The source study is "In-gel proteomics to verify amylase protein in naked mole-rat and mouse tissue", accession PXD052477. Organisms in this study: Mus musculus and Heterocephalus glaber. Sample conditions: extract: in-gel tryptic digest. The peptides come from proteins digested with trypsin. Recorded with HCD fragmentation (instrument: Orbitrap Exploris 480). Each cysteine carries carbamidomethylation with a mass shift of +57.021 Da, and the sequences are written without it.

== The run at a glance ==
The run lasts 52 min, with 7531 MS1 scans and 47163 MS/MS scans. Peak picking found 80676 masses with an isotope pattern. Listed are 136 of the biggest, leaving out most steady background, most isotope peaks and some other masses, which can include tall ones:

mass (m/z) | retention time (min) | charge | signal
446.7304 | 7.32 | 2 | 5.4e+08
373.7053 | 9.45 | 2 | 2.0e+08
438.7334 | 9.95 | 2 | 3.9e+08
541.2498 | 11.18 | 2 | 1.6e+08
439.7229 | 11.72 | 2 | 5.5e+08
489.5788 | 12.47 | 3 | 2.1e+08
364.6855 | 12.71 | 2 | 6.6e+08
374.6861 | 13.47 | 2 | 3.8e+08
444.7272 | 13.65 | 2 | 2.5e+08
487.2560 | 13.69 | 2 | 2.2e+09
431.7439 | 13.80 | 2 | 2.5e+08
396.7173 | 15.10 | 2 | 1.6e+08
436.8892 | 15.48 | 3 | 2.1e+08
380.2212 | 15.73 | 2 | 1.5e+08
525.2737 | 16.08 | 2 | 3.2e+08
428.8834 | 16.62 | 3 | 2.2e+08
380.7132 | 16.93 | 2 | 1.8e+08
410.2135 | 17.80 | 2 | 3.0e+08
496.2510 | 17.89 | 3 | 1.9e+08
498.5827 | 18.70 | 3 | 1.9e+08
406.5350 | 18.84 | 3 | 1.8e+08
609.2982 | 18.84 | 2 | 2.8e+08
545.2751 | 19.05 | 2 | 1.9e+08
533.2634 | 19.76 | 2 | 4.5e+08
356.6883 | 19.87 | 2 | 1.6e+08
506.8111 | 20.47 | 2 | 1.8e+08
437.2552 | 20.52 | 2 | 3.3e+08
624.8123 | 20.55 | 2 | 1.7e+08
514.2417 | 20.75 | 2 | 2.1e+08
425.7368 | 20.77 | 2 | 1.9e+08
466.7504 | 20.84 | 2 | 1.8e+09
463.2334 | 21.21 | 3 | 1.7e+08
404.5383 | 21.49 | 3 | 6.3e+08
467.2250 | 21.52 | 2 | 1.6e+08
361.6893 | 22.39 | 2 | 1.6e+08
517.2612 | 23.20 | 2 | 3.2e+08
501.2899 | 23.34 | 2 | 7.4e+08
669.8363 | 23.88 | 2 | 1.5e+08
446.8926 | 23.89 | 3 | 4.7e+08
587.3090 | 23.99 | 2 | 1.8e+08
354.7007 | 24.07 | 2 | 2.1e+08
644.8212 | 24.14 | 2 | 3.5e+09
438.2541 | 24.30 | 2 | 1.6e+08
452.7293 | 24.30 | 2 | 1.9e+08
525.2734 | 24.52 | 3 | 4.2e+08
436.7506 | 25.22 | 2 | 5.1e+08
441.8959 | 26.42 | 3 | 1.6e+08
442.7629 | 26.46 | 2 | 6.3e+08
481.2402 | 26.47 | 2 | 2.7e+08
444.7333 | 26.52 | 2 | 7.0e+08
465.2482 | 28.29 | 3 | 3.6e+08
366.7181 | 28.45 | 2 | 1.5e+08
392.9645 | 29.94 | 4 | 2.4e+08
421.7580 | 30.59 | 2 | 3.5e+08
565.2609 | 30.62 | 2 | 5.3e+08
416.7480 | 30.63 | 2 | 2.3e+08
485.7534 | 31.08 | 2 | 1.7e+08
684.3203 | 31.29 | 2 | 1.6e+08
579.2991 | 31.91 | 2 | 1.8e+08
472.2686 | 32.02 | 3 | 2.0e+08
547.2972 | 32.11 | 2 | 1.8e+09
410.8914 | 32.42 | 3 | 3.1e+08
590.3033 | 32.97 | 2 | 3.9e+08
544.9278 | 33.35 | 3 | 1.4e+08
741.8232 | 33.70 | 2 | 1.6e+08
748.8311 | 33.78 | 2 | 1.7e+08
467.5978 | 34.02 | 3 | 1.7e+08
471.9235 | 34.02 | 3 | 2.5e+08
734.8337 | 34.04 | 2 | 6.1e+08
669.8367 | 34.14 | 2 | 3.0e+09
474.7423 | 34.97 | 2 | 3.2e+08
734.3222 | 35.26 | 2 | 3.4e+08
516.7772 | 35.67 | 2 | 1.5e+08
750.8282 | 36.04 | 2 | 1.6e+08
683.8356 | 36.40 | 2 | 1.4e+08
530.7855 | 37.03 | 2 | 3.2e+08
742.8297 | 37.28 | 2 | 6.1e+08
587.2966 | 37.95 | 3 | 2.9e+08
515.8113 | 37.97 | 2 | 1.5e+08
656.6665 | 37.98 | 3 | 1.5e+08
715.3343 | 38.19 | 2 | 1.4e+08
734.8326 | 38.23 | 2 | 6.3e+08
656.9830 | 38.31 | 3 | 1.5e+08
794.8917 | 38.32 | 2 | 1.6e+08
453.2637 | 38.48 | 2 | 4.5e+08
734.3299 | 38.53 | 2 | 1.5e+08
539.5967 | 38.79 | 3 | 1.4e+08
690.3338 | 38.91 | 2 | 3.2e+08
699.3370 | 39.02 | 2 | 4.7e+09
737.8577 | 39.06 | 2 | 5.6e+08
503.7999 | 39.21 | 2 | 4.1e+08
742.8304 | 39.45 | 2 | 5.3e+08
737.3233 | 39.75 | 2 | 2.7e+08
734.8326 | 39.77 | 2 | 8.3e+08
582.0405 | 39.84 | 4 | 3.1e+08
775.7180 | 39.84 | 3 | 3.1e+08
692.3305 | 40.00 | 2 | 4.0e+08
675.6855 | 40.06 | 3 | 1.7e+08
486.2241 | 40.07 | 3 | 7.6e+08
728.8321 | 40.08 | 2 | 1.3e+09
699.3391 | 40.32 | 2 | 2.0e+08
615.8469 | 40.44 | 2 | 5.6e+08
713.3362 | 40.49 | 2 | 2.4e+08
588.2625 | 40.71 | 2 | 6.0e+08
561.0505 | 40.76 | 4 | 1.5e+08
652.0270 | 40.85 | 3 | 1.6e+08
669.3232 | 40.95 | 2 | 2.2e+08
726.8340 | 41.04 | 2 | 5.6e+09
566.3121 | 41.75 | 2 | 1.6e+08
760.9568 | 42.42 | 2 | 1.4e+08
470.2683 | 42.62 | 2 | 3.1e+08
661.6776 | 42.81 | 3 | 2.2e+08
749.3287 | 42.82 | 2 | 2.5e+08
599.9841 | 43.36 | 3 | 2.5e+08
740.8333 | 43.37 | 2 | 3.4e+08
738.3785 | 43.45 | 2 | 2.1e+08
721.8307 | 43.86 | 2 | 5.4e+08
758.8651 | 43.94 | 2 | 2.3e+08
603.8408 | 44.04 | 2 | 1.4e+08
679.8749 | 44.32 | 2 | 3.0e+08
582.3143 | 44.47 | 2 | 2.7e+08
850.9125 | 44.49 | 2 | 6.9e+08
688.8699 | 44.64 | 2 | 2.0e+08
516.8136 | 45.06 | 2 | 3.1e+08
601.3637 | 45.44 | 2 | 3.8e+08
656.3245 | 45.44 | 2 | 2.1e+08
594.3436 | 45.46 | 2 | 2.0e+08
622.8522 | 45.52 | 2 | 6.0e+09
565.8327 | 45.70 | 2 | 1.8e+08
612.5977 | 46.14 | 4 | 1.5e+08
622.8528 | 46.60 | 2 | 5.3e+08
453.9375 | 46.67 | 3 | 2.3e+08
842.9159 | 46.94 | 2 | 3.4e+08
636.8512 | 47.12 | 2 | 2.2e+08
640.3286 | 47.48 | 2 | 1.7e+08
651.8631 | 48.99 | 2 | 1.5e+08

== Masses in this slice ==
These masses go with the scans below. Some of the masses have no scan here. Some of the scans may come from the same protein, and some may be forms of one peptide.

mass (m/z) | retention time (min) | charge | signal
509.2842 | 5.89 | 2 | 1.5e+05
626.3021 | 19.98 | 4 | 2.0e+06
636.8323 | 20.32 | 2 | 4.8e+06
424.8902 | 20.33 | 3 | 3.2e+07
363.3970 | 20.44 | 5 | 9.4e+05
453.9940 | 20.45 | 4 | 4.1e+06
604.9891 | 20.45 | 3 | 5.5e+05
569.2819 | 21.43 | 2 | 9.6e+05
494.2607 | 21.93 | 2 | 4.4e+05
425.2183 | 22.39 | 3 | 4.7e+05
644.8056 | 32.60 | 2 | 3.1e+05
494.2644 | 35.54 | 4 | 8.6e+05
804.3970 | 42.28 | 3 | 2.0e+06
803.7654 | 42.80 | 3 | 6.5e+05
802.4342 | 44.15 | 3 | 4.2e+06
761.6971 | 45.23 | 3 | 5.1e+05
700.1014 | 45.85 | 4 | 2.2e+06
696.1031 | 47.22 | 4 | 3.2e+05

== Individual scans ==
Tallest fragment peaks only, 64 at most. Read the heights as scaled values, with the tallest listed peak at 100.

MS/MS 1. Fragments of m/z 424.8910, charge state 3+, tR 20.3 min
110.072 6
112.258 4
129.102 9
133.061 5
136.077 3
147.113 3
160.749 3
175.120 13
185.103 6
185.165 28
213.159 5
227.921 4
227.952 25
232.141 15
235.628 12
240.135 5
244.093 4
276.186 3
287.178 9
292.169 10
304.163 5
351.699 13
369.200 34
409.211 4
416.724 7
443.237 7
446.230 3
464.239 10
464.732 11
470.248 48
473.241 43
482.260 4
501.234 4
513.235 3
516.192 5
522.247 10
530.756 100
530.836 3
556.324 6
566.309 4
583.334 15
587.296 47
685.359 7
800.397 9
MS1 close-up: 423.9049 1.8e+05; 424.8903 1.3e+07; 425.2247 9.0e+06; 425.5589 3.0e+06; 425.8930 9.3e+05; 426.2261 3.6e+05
Proposed peptide: VIDQDEIRER, secure, 99%
Fragment ions:
m/z 175.120: y1
m/z 185.165: a2
m/z 213.159: b2
m/z 244.093: int(DQ)
m/z 287.178: y4 2+
m/z 304.163: y2
m/z 351.699: y5 2+
m/z 409.211: y6 2+
m/z 443.237: y3-NH3
m/z 464.239: y7-H2O 2+
m/z 464.732: y7-NH3 2+
m/z 473.241: y7 2+
m/z 522.247: y8-NH3 2+
m/z 530.756: y8 2+
m/z 556.324: y4-NH3
m/z 587.296: y9 2+
m/z 685.359: y5-NH3
m/z 800.397: y6-NH3

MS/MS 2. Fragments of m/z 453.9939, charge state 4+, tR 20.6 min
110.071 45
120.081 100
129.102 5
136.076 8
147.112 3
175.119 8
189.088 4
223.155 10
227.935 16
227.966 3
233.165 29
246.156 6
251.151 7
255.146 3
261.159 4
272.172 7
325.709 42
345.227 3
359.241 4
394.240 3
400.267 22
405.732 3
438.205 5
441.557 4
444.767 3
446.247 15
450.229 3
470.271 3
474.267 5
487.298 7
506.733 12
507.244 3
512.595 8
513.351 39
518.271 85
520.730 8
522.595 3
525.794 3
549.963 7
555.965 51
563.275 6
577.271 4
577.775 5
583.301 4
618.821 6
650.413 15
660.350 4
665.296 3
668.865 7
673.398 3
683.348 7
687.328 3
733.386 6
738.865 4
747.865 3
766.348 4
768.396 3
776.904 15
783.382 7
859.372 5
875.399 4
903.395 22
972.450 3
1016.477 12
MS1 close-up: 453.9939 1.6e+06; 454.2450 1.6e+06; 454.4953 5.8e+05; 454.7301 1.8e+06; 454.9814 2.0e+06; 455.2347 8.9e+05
Proposed peptide: FLSEYRETHHIKPR, secure, 99%
Fragment ions:
m/z 110.071: imm(H)
m/z 120.081: imm(F)
m/z 136.076: imm(Y)
m/z 175.119: y1
m/z 223.155: int(HI-CO)
m/z 233.165: a2
m/z 251.151: int(HI)
m/z 255.146: y2-NH3
m/z 261.159: b2
m/z 272.172: y2
m/z 325.709: y5 2+
m/z 394.240: y6 2+
m/z 400.267: y3
m/z 444.767: y7 2+
m/z 446.247: y10 3+
m/z 513.351: y4
m/z 518.271: y12 3+
m/z 555.965: y13 3+
m/z 650.413: y5
m/z 660.350: y10-NH3 2+
m/z 668.865: y10 2+
m/z 733.386: y11 2+
m/z 768.396: y12-NH3 2+
m/z 776.904: y12 2+

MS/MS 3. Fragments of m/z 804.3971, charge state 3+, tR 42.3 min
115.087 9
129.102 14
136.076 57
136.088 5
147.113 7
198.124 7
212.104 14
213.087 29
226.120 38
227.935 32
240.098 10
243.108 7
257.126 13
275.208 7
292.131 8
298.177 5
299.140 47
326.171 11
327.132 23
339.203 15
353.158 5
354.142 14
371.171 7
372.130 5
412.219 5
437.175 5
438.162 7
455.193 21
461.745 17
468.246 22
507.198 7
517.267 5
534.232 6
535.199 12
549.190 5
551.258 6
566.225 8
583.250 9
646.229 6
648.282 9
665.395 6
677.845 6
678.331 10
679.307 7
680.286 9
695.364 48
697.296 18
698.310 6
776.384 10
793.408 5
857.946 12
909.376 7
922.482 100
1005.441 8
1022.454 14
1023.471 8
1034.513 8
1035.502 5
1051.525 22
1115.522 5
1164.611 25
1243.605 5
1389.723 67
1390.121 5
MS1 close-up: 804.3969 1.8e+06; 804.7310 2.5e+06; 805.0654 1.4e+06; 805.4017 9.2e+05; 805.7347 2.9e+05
Proposed peptide: YYQQNPDIPQLEPCNYLKK, secure, 99%
Fragment ions:
m/z 129.102: y1-H2O
m/z 136.076: imm(Y)
m/z 147.113: y1
m/z 198.124: int(PQ-CO)
m/z 212.104: int(NP)
m/z 213.087: int(PD)
m/z 226.120: int(PQ)
m/z 243.108: int(QN)
m/z 257.126: int(QQ)
m/z 275.208: y2
m/z 292.131: int(YQ)
m/z 299.140: a2
m/z 326.171: int(PDI)
m/z 327.132: b2
m/z 339.203: int(IPQ)
m/z 371.171: int(QQN)
m/z 438.162: b3-NH3
m/z 455.193: b3
m/z 461.745: y7 2+
m/z 468.246: int(PQLE)
m/z 517.267: y8-H2O 2+
m/z 534.232: int(YQQN)
m/z 535.199: int(PCNY)
m/z 566.225: b4-NH3
m/z 583.250: b4
m/z 648.282: int(PCNYL)
m/z 665.395: y5
m/z 695.364: y11 2+
m/z 697.296: b5
m/z 857.946: y14 2+
m/z 909.376: b7
m/z 922.482: y7
m/z 1005.441: b8-NH3
m/z 1022.454: b8
m/z 1051.525: y8
m/z 1164.611: y9
m/z 1389.723: y11

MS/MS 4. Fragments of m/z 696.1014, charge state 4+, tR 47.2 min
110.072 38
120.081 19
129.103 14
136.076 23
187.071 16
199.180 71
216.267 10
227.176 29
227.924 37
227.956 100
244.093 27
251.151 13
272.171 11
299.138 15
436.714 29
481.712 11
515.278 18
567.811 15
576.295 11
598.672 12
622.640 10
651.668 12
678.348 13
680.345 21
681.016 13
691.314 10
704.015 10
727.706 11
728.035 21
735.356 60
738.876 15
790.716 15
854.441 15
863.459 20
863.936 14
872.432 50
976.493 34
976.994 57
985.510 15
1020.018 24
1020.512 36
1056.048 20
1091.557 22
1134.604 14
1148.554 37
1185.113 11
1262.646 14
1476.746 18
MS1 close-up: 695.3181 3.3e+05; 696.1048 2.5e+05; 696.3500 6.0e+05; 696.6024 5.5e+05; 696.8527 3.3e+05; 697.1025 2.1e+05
Proposed peptide: ILGEGMAASPEHIDVIYLHGYGWPR, secure, 99%
Fragment ions:
m/z 110.072: imm(H)
m/z 136.076: imm(Y)
m/z 187.071: int(GE)
m/z 199.180: a2
m/z 227.176: b2
m/z 244.093: int(GEG)
m/z 251.151: int(HI)
m/z 272.171: y2
m/z 436.714: y7 2+
m/z 515.278: y4
m/z 678.348: y5
m/z 680.345: y17 3+
m/z 704.015: y18 3+
m/z 727.706: y19 3+
m/z 728.035: y19 3+ iso1
m/z 735.356: y6
m/z 854.441: y14-H2O 2+
m/z 863.459: y14 2+
m/z 872.432: y7
m/z 976.493: y16 2+
m/z 976.994: y16 2+ iso1
m/z 985.510: y8
m/z 1020.018: y17 2+
m/z 1020.512: y17 2+ iso1
m/z 1148.554: y9

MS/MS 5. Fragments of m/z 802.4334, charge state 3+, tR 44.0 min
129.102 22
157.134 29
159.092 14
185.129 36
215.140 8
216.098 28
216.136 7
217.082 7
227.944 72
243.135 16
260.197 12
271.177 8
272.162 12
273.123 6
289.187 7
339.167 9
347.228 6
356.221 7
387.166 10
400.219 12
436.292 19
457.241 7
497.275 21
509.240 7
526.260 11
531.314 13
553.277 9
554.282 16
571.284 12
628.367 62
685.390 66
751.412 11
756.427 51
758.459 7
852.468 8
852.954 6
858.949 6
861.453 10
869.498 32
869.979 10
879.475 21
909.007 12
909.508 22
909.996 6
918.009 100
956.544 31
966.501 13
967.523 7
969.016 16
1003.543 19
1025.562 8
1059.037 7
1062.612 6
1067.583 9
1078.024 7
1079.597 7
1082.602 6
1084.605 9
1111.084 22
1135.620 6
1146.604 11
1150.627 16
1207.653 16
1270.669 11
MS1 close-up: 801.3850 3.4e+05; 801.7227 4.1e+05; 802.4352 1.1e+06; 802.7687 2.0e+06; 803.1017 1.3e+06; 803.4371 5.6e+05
Proposed peptide: LASQGNPPLKEWQSLAGPPSSKL, secure, 99%
Fragment ions:
m/z 157.134: a2
m/z 159.092: imm(W)
m/z 185.129: b2
m/z 216.098: int(SQ)
m/z 216.136: int(SK)
m/z 260.197: y2
m/z 272.162: b3
m/z 339.167: int(GPPS)
m/z 347.228: y3
m/z 400.219: b4
m/z 436.292: int(PPLK)
m/z 457.241: b5
m/z 497.275: int(PPSSK)
m/z 531.314: y5
m/z 553.277: b6-H2O
m/z 571.284: b6
m/z 628.367: y6
m/z 685.390: y7
m/z 751.412: int(PPLKEW)
m/z 756.427: y8
m/z 861.453: b9-NH3
m/z 909.007: y17-H2O 2+
m/z 909.508: y17-H2O 2+ iso1
m/z 918.009: y17 2+
m/z 956.544: y10
m/z 1003.543: y19 2+
m/z 1084.605: y11
m/z 1111.084: y21 2+
m/z 1135.620: b11
m/z 1146.604: y22 2+
m/z 1270.669: y12

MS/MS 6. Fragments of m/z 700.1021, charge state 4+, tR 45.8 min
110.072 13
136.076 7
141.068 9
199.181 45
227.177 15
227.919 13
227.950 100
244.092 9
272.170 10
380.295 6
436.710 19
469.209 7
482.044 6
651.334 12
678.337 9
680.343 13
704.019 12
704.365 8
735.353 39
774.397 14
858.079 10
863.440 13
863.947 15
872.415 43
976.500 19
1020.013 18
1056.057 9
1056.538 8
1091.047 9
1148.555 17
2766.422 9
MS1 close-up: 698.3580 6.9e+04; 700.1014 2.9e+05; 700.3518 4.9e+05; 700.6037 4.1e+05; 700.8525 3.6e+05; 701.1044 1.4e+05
Against scan 4, this peptide measures about 16.00 Da heavier. Shared peaks include scan 4's y7, y7 2+, y9, y14 2+, y16 2+, y17 2+, y17 3+ and y18 3+.
Proposed peptide: ILGEGM[Oxidation]AASPEHIDVIYLHGYGWPR, probable, 90%
Fragment ions:
m/z 110.072: imm(H)
m/z 136.076: imm(Y)
m/z 199.181: a2
m/z 227.177: b2
m/z 244.092: int(GEG)
m/z 272.170: y2
m/z 436.710: y7 2+
m/z 651.334: y16 3+
m/z 678.337: y5
m/z 680.343: y17 3+
m/z 704.019: y18 3+
m/z 735.353: y6
m/z 863.440: y14 2+
m/z 863.947: y14 2+ iso1
m/z 872.415: y7
m/z 976.500: y16 2+
m/z 1020.013: y17 2+
m/z 1091.047: y19 2+
m/z 1148.555: y9

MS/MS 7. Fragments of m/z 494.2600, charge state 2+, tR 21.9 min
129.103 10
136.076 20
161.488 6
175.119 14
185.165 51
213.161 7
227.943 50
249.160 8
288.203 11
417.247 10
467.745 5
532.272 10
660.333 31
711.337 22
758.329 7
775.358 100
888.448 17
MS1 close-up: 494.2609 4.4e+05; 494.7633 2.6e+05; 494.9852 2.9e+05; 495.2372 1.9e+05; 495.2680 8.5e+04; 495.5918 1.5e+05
Proposed peptide: VIDQDEIR, secure, 99%
Fragment ions:
m/z 175.119: y1
m/z 185.165: a2
m/z 213.161: b2
m/z 288.203: y2
m/z 417.247: y3
m/z 532.272: y4
m/z 660.333: y5
m/z 758.329: y6-NH3
m/z 775.358: y6
m/z 888.448: y7

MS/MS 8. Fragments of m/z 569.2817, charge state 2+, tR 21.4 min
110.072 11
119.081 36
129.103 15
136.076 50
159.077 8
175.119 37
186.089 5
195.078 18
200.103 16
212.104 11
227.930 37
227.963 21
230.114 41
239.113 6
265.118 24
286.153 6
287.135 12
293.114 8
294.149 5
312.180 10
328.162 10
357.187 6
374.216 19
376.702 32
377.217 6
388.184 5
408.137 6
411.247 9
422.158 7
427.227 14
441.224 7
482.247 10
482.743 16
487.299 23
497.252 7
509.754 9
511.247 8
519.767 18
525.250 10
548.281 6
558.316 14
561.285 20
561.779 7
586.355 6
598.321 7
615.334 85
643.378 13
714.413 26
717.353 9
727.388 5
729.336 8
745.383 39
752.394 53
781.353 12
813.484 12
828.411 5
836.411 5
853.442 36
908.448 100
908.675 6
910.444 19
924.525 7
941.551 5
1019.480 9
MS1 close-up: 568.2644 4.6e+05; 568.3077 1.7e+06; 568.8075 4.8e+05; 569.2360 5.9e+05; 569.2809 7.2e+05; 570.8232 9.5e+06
Proposed peptide: TQYEEIAQR, secure, 98%
Fragment ions:
m/z 136.076: imm(Y)
m/z 175.119: y1
m/z 212.104: b2-H2O
m/z 230.114: b2
m/z 286.153: y2-NH3
m/z 357.187: y3-NH3
m/z 374.216: y3
m/z 422.158: int(YEE)
m/z 487.299: y4
m/z 509.754: y8-H2O 2+
m/z 745.383: y6
m/z 908.448: y7
m/z 1019.480: y8-NH3

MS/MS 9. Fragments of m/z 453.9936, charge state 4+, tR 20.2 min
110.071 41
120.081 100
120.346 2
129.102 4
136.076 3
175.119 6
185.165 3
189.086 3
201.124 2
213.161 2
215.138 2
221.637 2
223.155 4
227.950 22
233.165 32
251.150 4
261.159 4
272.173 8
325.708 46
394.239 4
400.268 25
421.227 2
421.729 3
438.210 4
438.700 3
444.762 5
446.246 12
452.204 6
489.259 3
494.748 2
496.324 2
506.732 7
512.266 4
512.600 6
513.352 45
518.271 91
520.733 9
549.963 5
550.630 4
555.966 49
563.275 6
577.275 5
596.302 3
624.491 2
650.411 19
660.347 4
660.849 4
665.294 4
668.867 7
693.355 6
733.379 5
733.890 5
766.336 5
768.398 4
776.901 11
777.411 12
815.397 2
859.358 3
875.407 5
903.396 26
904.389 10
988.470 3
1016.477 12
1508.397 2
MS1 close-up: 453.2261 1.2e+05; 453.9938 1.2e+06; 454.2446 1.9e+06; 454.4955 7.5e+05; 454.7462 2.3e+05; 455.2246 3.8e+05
The same precursor as scan 2 and at about the same time. The peaks in common include that scan's y5 2+, y6 2+, y7 2+, y10 2+, y10 3+, y12 2+, y12 3+ and y13 3+.
Proposed peptide: FLSEYRETHHIKPR, secure, 99%
Fragment ions:
m/z 110.071: imm(H)
m/z 120.081: imm(F)
m/z 136.076: imm(Y)
m/z 175.119: y1
m/z 201.124: int(LS)
m/z 223.155: int(HI-CO)
m/z 233.165: a2
m/z 251.150: int(HI)
m/z 261.159: b2
m/z 272.173: y2
m/z 325.708: y5 2+
m/z 394.239: y6 2+
m/z 400.268: y3
m/z 444.762: y7 2+
m/z 446.246: y10 3+
m/z 489.259: y11 3+
m/z 496.324: y4-NH3
m/z 513.352: y4
m/z 518.271: y12 3+
m/z 555.966: y13 3+
m/z 650.411: y5
m/z 660.347: y10-NH3 2+
m/z 660.849: y10-NH3 2+ iso1
m/z 668.867: y10 2+
m/z 776.901: y12 2+

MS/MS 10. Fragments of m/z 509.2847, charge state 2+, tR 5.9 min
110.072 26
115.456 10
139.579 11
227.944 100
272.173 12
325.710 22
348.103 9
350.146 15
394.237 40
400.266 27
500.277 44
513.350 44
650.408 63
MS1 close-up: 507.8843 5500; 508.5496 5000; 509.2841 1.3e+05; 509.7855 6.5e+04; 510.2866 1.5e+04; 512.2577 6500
Compared with scan 9, the neutral mass is about 795.39 Da lighter. Shared peaks include scan 9's y2, y3, y4, y5, y5 2+ and y6 2+.
Proposed peptide: ETHHIKPR, secure, 99%
Fragment ions:
m/z 110.072: imm(H)
m/z 272.173: y2
m/z 325.710: y5 2+
m/z 350.146: b3-H2O
m/z 394.237: y6 2+
m/z 400.266: y3
m/z 500.277: precursor-H2O 2+
m/z 513.350: y4
m/z 650.408: y5

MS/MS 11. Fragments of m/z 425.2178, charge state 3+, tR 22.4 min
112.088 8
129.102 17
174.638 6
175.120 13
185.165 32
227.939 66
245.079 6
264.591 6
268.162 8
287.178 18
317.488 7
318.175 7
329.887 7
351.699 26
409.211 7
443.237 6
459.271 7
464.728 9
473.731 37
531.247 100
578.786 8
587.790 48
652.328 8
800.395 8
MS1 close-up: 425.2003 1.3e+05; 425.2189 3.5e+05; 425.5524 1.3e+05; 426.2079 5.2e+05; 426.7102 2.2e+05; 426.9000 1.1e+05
Relative to scan 1, the neutral mass is about 0.98 Da heavier. Shared peaks include scan 1's y1, y4 2+, y5 2+ and y6 2+. Shifted by that mass, divided by the ion's charge: scan 1's y7 2+ to 473.731, y8 2+ to 531.247, y9 2+ to 587.790.
Proposed peptide: VIDQ[Deamidated]DEIRER, secure, 99%
Fragment ions:
m/z 112.088: imm(R-NH3)
m/z 175.120: y1
m/z 185.165: a2
m/z 245.079: int(DQ[Deamidated])
m/z 287.178: y4 2+
m/z 351.699: y5 2+
m/z 409.211: y6 2+
m/z 443.237: y3-NH3
m/z 464.728: y7-H2O 2+
m/z 473.731: y7 2+
m/z 531.247: y8 2+
m/z 578.786: y9-H2O 2+
m/z 587.790: y9 2+
m/z 800.395: y6-NH3

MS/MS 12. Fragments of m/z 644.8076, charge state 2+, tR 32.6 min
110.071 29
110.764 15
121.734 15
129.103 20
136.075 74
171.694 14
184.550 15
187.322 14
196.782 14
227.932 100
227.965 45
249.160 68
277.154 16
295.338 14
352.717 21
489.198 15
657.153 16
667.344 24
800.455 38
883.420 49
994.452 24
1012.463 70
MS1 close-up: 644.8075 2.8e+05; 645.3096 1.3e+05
Proposed peptide: YLESEEYLSR, probable, 85%
Fragment ions:
m/z 136.075: imm(Y)
m/z 249.160: a2
m/z 277.154: b2
m/z 667.344: y5
m/z 883.420: y7
m/z 994.452: y8-H2O
m/z 1012.463: y8

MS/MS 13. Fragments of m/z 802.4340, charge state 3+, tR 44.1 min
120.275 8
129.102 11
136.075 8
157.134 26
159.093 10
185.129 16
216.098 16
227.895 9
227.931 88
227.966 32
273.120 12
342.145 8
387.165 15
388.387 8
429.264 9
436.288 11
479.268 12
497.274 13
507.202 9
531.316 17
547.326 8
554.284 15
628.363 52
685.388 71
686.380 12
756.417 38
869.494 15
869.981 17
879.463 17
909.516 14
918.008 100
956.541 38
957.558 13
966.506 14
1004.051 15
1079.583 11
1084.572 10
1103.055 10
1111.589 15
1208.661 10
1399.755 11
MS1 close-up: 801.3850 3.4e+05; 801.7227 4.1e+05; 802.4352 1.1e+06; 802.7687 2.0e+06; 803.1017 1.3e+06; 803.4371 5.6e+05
Same precursor as scan 5 and at about the same time. The peaks in common include scan 5's b2, y5, y6, y7, y8, y10 and y17 2+.
Proposed peptide: LASQGNPPLKEWQSLAGPPSSKL, probable, 90%
Fragment ions:
m/z 157.134: a2
m/z 159.093: imm(W)
m/z 185.129: b2
m/z 216.098: int(SQ)
m/z 273.120: int(SQG)
m/z 387.165: int(SQGN)
m/z 497.274: int(PPSSK)
m/z 531.316: y5
m/z 628.363: y6
m/z 685.388: y7
m/z 756.417: y8
m/z 869.494: y9
m/z 918.008: y17 2+
m/z 956.541: y10
m/z 966.506: y18-NH3 2+

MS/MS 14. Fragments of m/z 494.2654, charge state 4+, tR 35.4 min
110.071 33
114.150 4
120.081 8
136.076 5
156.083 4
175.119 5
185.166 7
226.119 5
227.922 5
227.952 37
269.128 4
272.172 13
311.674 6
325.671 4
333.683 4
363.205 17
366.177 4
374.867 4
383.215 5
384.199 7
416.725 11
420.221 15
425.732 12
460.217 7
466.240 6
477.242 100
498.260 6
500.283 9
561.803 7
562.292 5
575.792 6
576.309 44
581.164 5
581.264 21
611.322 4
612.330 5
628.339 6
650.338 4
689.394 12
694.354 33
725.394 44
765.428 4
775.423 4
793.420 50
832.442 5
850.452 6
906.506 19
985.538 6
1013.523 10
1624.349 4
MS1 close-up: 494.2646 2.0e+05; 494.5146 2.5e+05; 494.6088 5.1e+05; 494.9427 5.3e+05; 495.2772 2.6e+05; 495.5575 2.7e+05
Proposed peptide: ARDHGLLSYHVPQVEPR, secure, 99%
Fragment ions:
m/z 110.071: imm(H)
m/z 136.076: imm(Y)
m/z 175.119: y1
m/z 269.128: b5 2+
m/z 272.172: y2
m/z 325.671: b6 2+
m/z 363.205: y6 2+
m/z 384.199: b10 3+
m/z 416.725: b8-H2O 2+
m/z 425.732: b8 2+
m/z 498.260: b9-H2O 2+
m/z 500.283: y4
m/z 575.792: b10 2+
m/z 611.322: y5-NH3
m/z 628.339: y5
m/z 650.338: b6
m/z 725.394: y6
m/z 832.442: b8-H2O
m/z 850.452: b8
m/z 1013.523: b9
Likely also present: SQIHDIVLVGGSTR, charge 3, m/z 494.61; its peaks: y4 420.221, b4 466.240, y5 477.242, y6 576.309, b5 581.264, y7 689.394, b6 694.354, b7 793.420, b8 906.506

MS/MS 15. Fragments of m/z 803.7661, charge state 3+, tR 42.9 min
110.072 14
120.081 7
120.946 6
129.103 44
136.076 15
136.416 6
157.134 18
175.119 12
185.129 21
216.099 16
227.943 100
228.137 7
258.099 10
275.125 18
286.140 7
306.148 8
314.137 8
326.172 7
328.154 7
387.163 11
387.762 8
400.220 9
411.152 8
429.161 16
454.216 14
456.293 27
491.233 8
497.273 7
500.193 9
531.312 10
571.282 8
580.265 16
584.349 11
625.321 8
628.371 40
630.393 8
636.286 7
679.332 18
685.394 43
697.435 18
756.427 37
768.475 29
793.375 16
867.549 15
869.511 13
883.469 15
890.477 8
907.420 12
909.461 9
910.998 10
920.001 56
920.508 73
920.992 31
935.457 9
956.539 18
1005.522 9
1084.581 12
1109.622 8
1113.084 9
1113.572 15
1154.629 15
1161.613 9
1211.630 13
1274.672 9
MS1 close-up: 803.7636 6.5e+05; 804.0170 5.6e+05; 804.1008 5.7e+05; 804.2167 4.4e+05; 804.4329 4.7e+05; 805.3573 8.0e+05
Compared with scan 13, this peptide measures about 4.00 Da heavier. Shared peaks include that scan's b2, y5, y6, y7, y8, y9 and y10. Moved by the same mass, divided by the ion's charge: scan 13's y17 2+ to 920.001.
Proposed peptide: LASQGNPPLKEW[Trp->Kynurenin]QSLAGPPSSKL, probable, 90%
Fragment ions:
m/z 157.134: a2
m/z 185.129: b2
m/z 387.163: int(SQGN)
m/z 400.220: b4
m/z 497.273: int(PPSSK)
m/z 531.312: y5
m/z 571.282: b6
m/z 628.371: y6
m/z 685.394: y7
m/z 756.427: y8
m/z 869.511: y9
m/z 910.998: y17-H2O 2+
m/z 920.001: y17 2+
m/z 920.508: y17 2+ iso1
m/z 956.539: y10
m/z 1005.522: y19 2+
m/z 1084.581: y11
m/z 1113.084: y21 2+
m/z 1274.672: y12

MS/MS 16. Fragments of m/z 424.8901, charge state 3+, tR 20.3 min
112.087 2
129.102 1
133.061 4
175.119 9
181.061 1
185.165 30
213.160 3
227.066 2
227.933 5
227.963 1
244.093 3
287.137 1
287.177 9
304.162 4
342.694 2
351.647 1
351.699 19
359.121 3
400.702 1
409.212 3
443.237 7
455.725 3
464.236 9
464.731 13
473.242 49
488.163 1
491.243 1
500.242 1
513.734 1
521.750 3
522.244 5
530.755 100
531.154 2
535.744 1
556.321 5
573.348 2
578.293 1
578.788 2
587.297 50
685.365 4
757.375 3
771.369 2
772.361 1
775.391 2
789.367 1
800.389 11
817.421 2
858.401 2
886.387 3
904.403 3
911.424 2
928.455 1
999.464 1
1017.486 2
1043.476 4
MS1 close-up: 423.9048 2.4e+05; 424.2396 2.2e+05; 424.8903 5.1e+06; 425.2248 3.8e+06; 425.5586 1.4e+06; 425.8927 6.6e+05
Same precursor as scan 1 and at about the same time. The peaks in common include scan 1's y1, y2, y4 2+, y5 2+, y6 2+, y7 2+, y8 2+ and y9 2+.
Proposed peptide: VIDQDEIRER, secure, 99%
Fragment ions:
m/z 112.087: imm(R-NH3)
m/z 175.119: y1
m/z 185.165: a2
m/z 213.160: b2
m/z 244.093: int(DQ)
m/z 287.137: y2-NH3
m/z 287.177: y4 2+
m/z 304.162: y2
m/z 342.694: y5-H2O 2+
m/z 351.699: y5 2+
m/z 359.121: int(DQD)
m/z 400.702: y6-NH3 2+
m/z 409.212: y6 2+
m/z 443.237: y3-NH3
m/z 464.236: y7-H2O 2+
m/z 464.731: y7-NH3 2+
m/z 473.242: y7 2+
m/z 488.163: int(DQDE)
m/z 521.750: y8-H2O 2+
m/z 522.244: y8-NH3 2+
m/z 530.755: y8 2+
m/z 556.321: y4-NH3
m/z 573.348: y4
m/z 578.293: y9-H2O 2+
m/z 578.788: y9-NH3 2+
m/z 587.297: y9 2+
m/z 685.365: y5-NH3
m/z 800.389: y6-NH3
m/z 817.421: y6
m/z 928.455: y7-NH3
m/z 1043.476: y8-NH3

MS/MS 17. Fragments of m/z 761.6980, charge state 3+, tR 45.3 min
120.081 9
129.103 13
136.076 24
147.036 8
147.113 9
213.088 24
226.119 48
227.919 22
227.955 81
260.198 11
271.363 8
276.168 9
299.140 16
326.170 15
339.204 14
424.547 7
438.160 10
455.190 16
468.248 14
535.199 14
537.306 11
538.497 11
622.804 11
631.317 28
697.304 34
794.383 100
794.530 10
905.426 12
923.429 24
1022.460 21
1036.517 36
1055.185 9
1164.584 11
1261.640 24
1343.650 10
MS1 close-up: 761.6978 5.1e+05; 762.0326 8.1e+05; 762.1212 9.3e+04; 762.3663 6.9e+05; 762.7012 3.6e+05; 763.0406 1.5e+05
Against scan 3, the neutral mass is about 128.10 Da lighter. Shared peaks include that scan's b3, b5, b8 and y1. Shifted by that mass: scan 3's y5 to 537.306 (y4 here), y7 to 794.383 (y6 here), y8 to 923.429 (y7 here), y9 to 1036.517 (y8 here), y11 to 1261.640 (y10 here).
Proposed peptide: YYQQNPDIPQLEPCNYLK, secure, 99%
Fragment ions:
m/z 129.103: y1-H2O
m/z 136.076: imm(Y)
m/z 147.113: y1
m/z 213.088: int(PD)
m/z 226.119: int(PQ)
m/z 260.198: y2
m/z 299.140: a2
m/z 326.170: int(PDI)
m/z 339.204: int(IPQ)
m/z 438.160: b3-NH3
m/z 455.190: b3
m/z 468.248: int(PQLE)
m/z 535.199: int(PCNY)
m/z 537.306: y4
m/z 622.804: y10-NH3 2+
m/z 631.317: y10 2+
m/z 697.304: b5
m/z 794.383: y6
m/z 905.426: y7-H2O
m/z 923.429: y7
m/z 1022.460: b8
m/z 1036.517: y8
m/z 1164.584: y9
m/z 1261.640: y10
m/z 1343.650: b11-NH3

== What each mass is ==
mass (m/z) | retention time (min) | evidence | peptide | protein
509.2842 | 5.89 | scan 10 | ETHHIKPR | EHHADH
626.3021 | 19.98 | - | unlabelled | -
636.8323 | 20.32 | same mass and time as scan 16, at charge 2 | VIDQDEIRER | EHHADH
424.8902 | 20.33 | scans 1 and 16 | VIDQDEIRER | EHHADH
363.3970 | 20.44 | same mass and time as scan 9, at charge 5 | FLSEYRETHHIKPR | EHHADH
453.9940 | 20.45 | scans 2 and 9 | FLSEYRETHHIKPR | EHHADH
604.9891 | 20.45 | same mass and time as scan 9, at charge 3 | FLSEYRETHHIKPR | EHHADH
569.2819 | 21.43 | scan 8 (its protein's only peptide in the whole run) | TQYEEIAQR | Keratin, type II cytoskeletal 2 oral (A0AAX6QCB4) (or a close relative) (rests on one peptide)
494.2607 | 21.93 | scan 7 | VIDQDEIR | EHHADH
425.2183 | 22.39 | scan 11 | VIDQ[Deamidated]DEIRER | EHHADH
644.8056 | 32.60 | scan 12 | YLESEEYLSR | Mrps18b
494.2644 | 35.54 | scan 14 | ARDHGLLSYHVPQVEPR | Mrps18b
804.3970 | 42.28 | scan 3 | YYQQNPDIPQLEPCNYLKK | EHHADH
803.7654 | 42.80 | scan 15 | LASQGNPPLKEW[Trp->Kynurenin]QSLAGPPSSKL | EHHADH
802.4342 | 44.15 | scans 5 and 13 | LASQGNPPLKEWQSLAGPPSSKL | EHHADH
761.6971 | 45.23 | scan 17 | YYQQNPDIPQLEPCNYLK | EHHADH
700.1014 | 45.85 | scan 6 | ILGEGM[Oxidation]AASPEHIDVIYLHGYGWPR | EHHADH
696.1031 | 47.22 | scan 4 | ILGEGMAASPEHIDVIYLHGYGWPR | EHHADH

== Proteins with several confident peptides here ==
- Scans 1, 2, 3, 4, 5, 6, 7, 9, 10, 11, 13, 15, 16 and 17: 8 peptides of Peroxisomal bifunctional enzyme (EHHADH, A0A0P6JVW9, Heterocephalus glaber). These scans cover residues 600-623, 635-659 and 683-724 of its 724 residues.
- Scans 12 and 14: 2 peptides of Small ribosomal subunit protein mS40 (Mrps18b, A0AAX6PAY8, Heterocephalus glaber). These scans cover residues 66-75 and 165-181 of its 261 residues.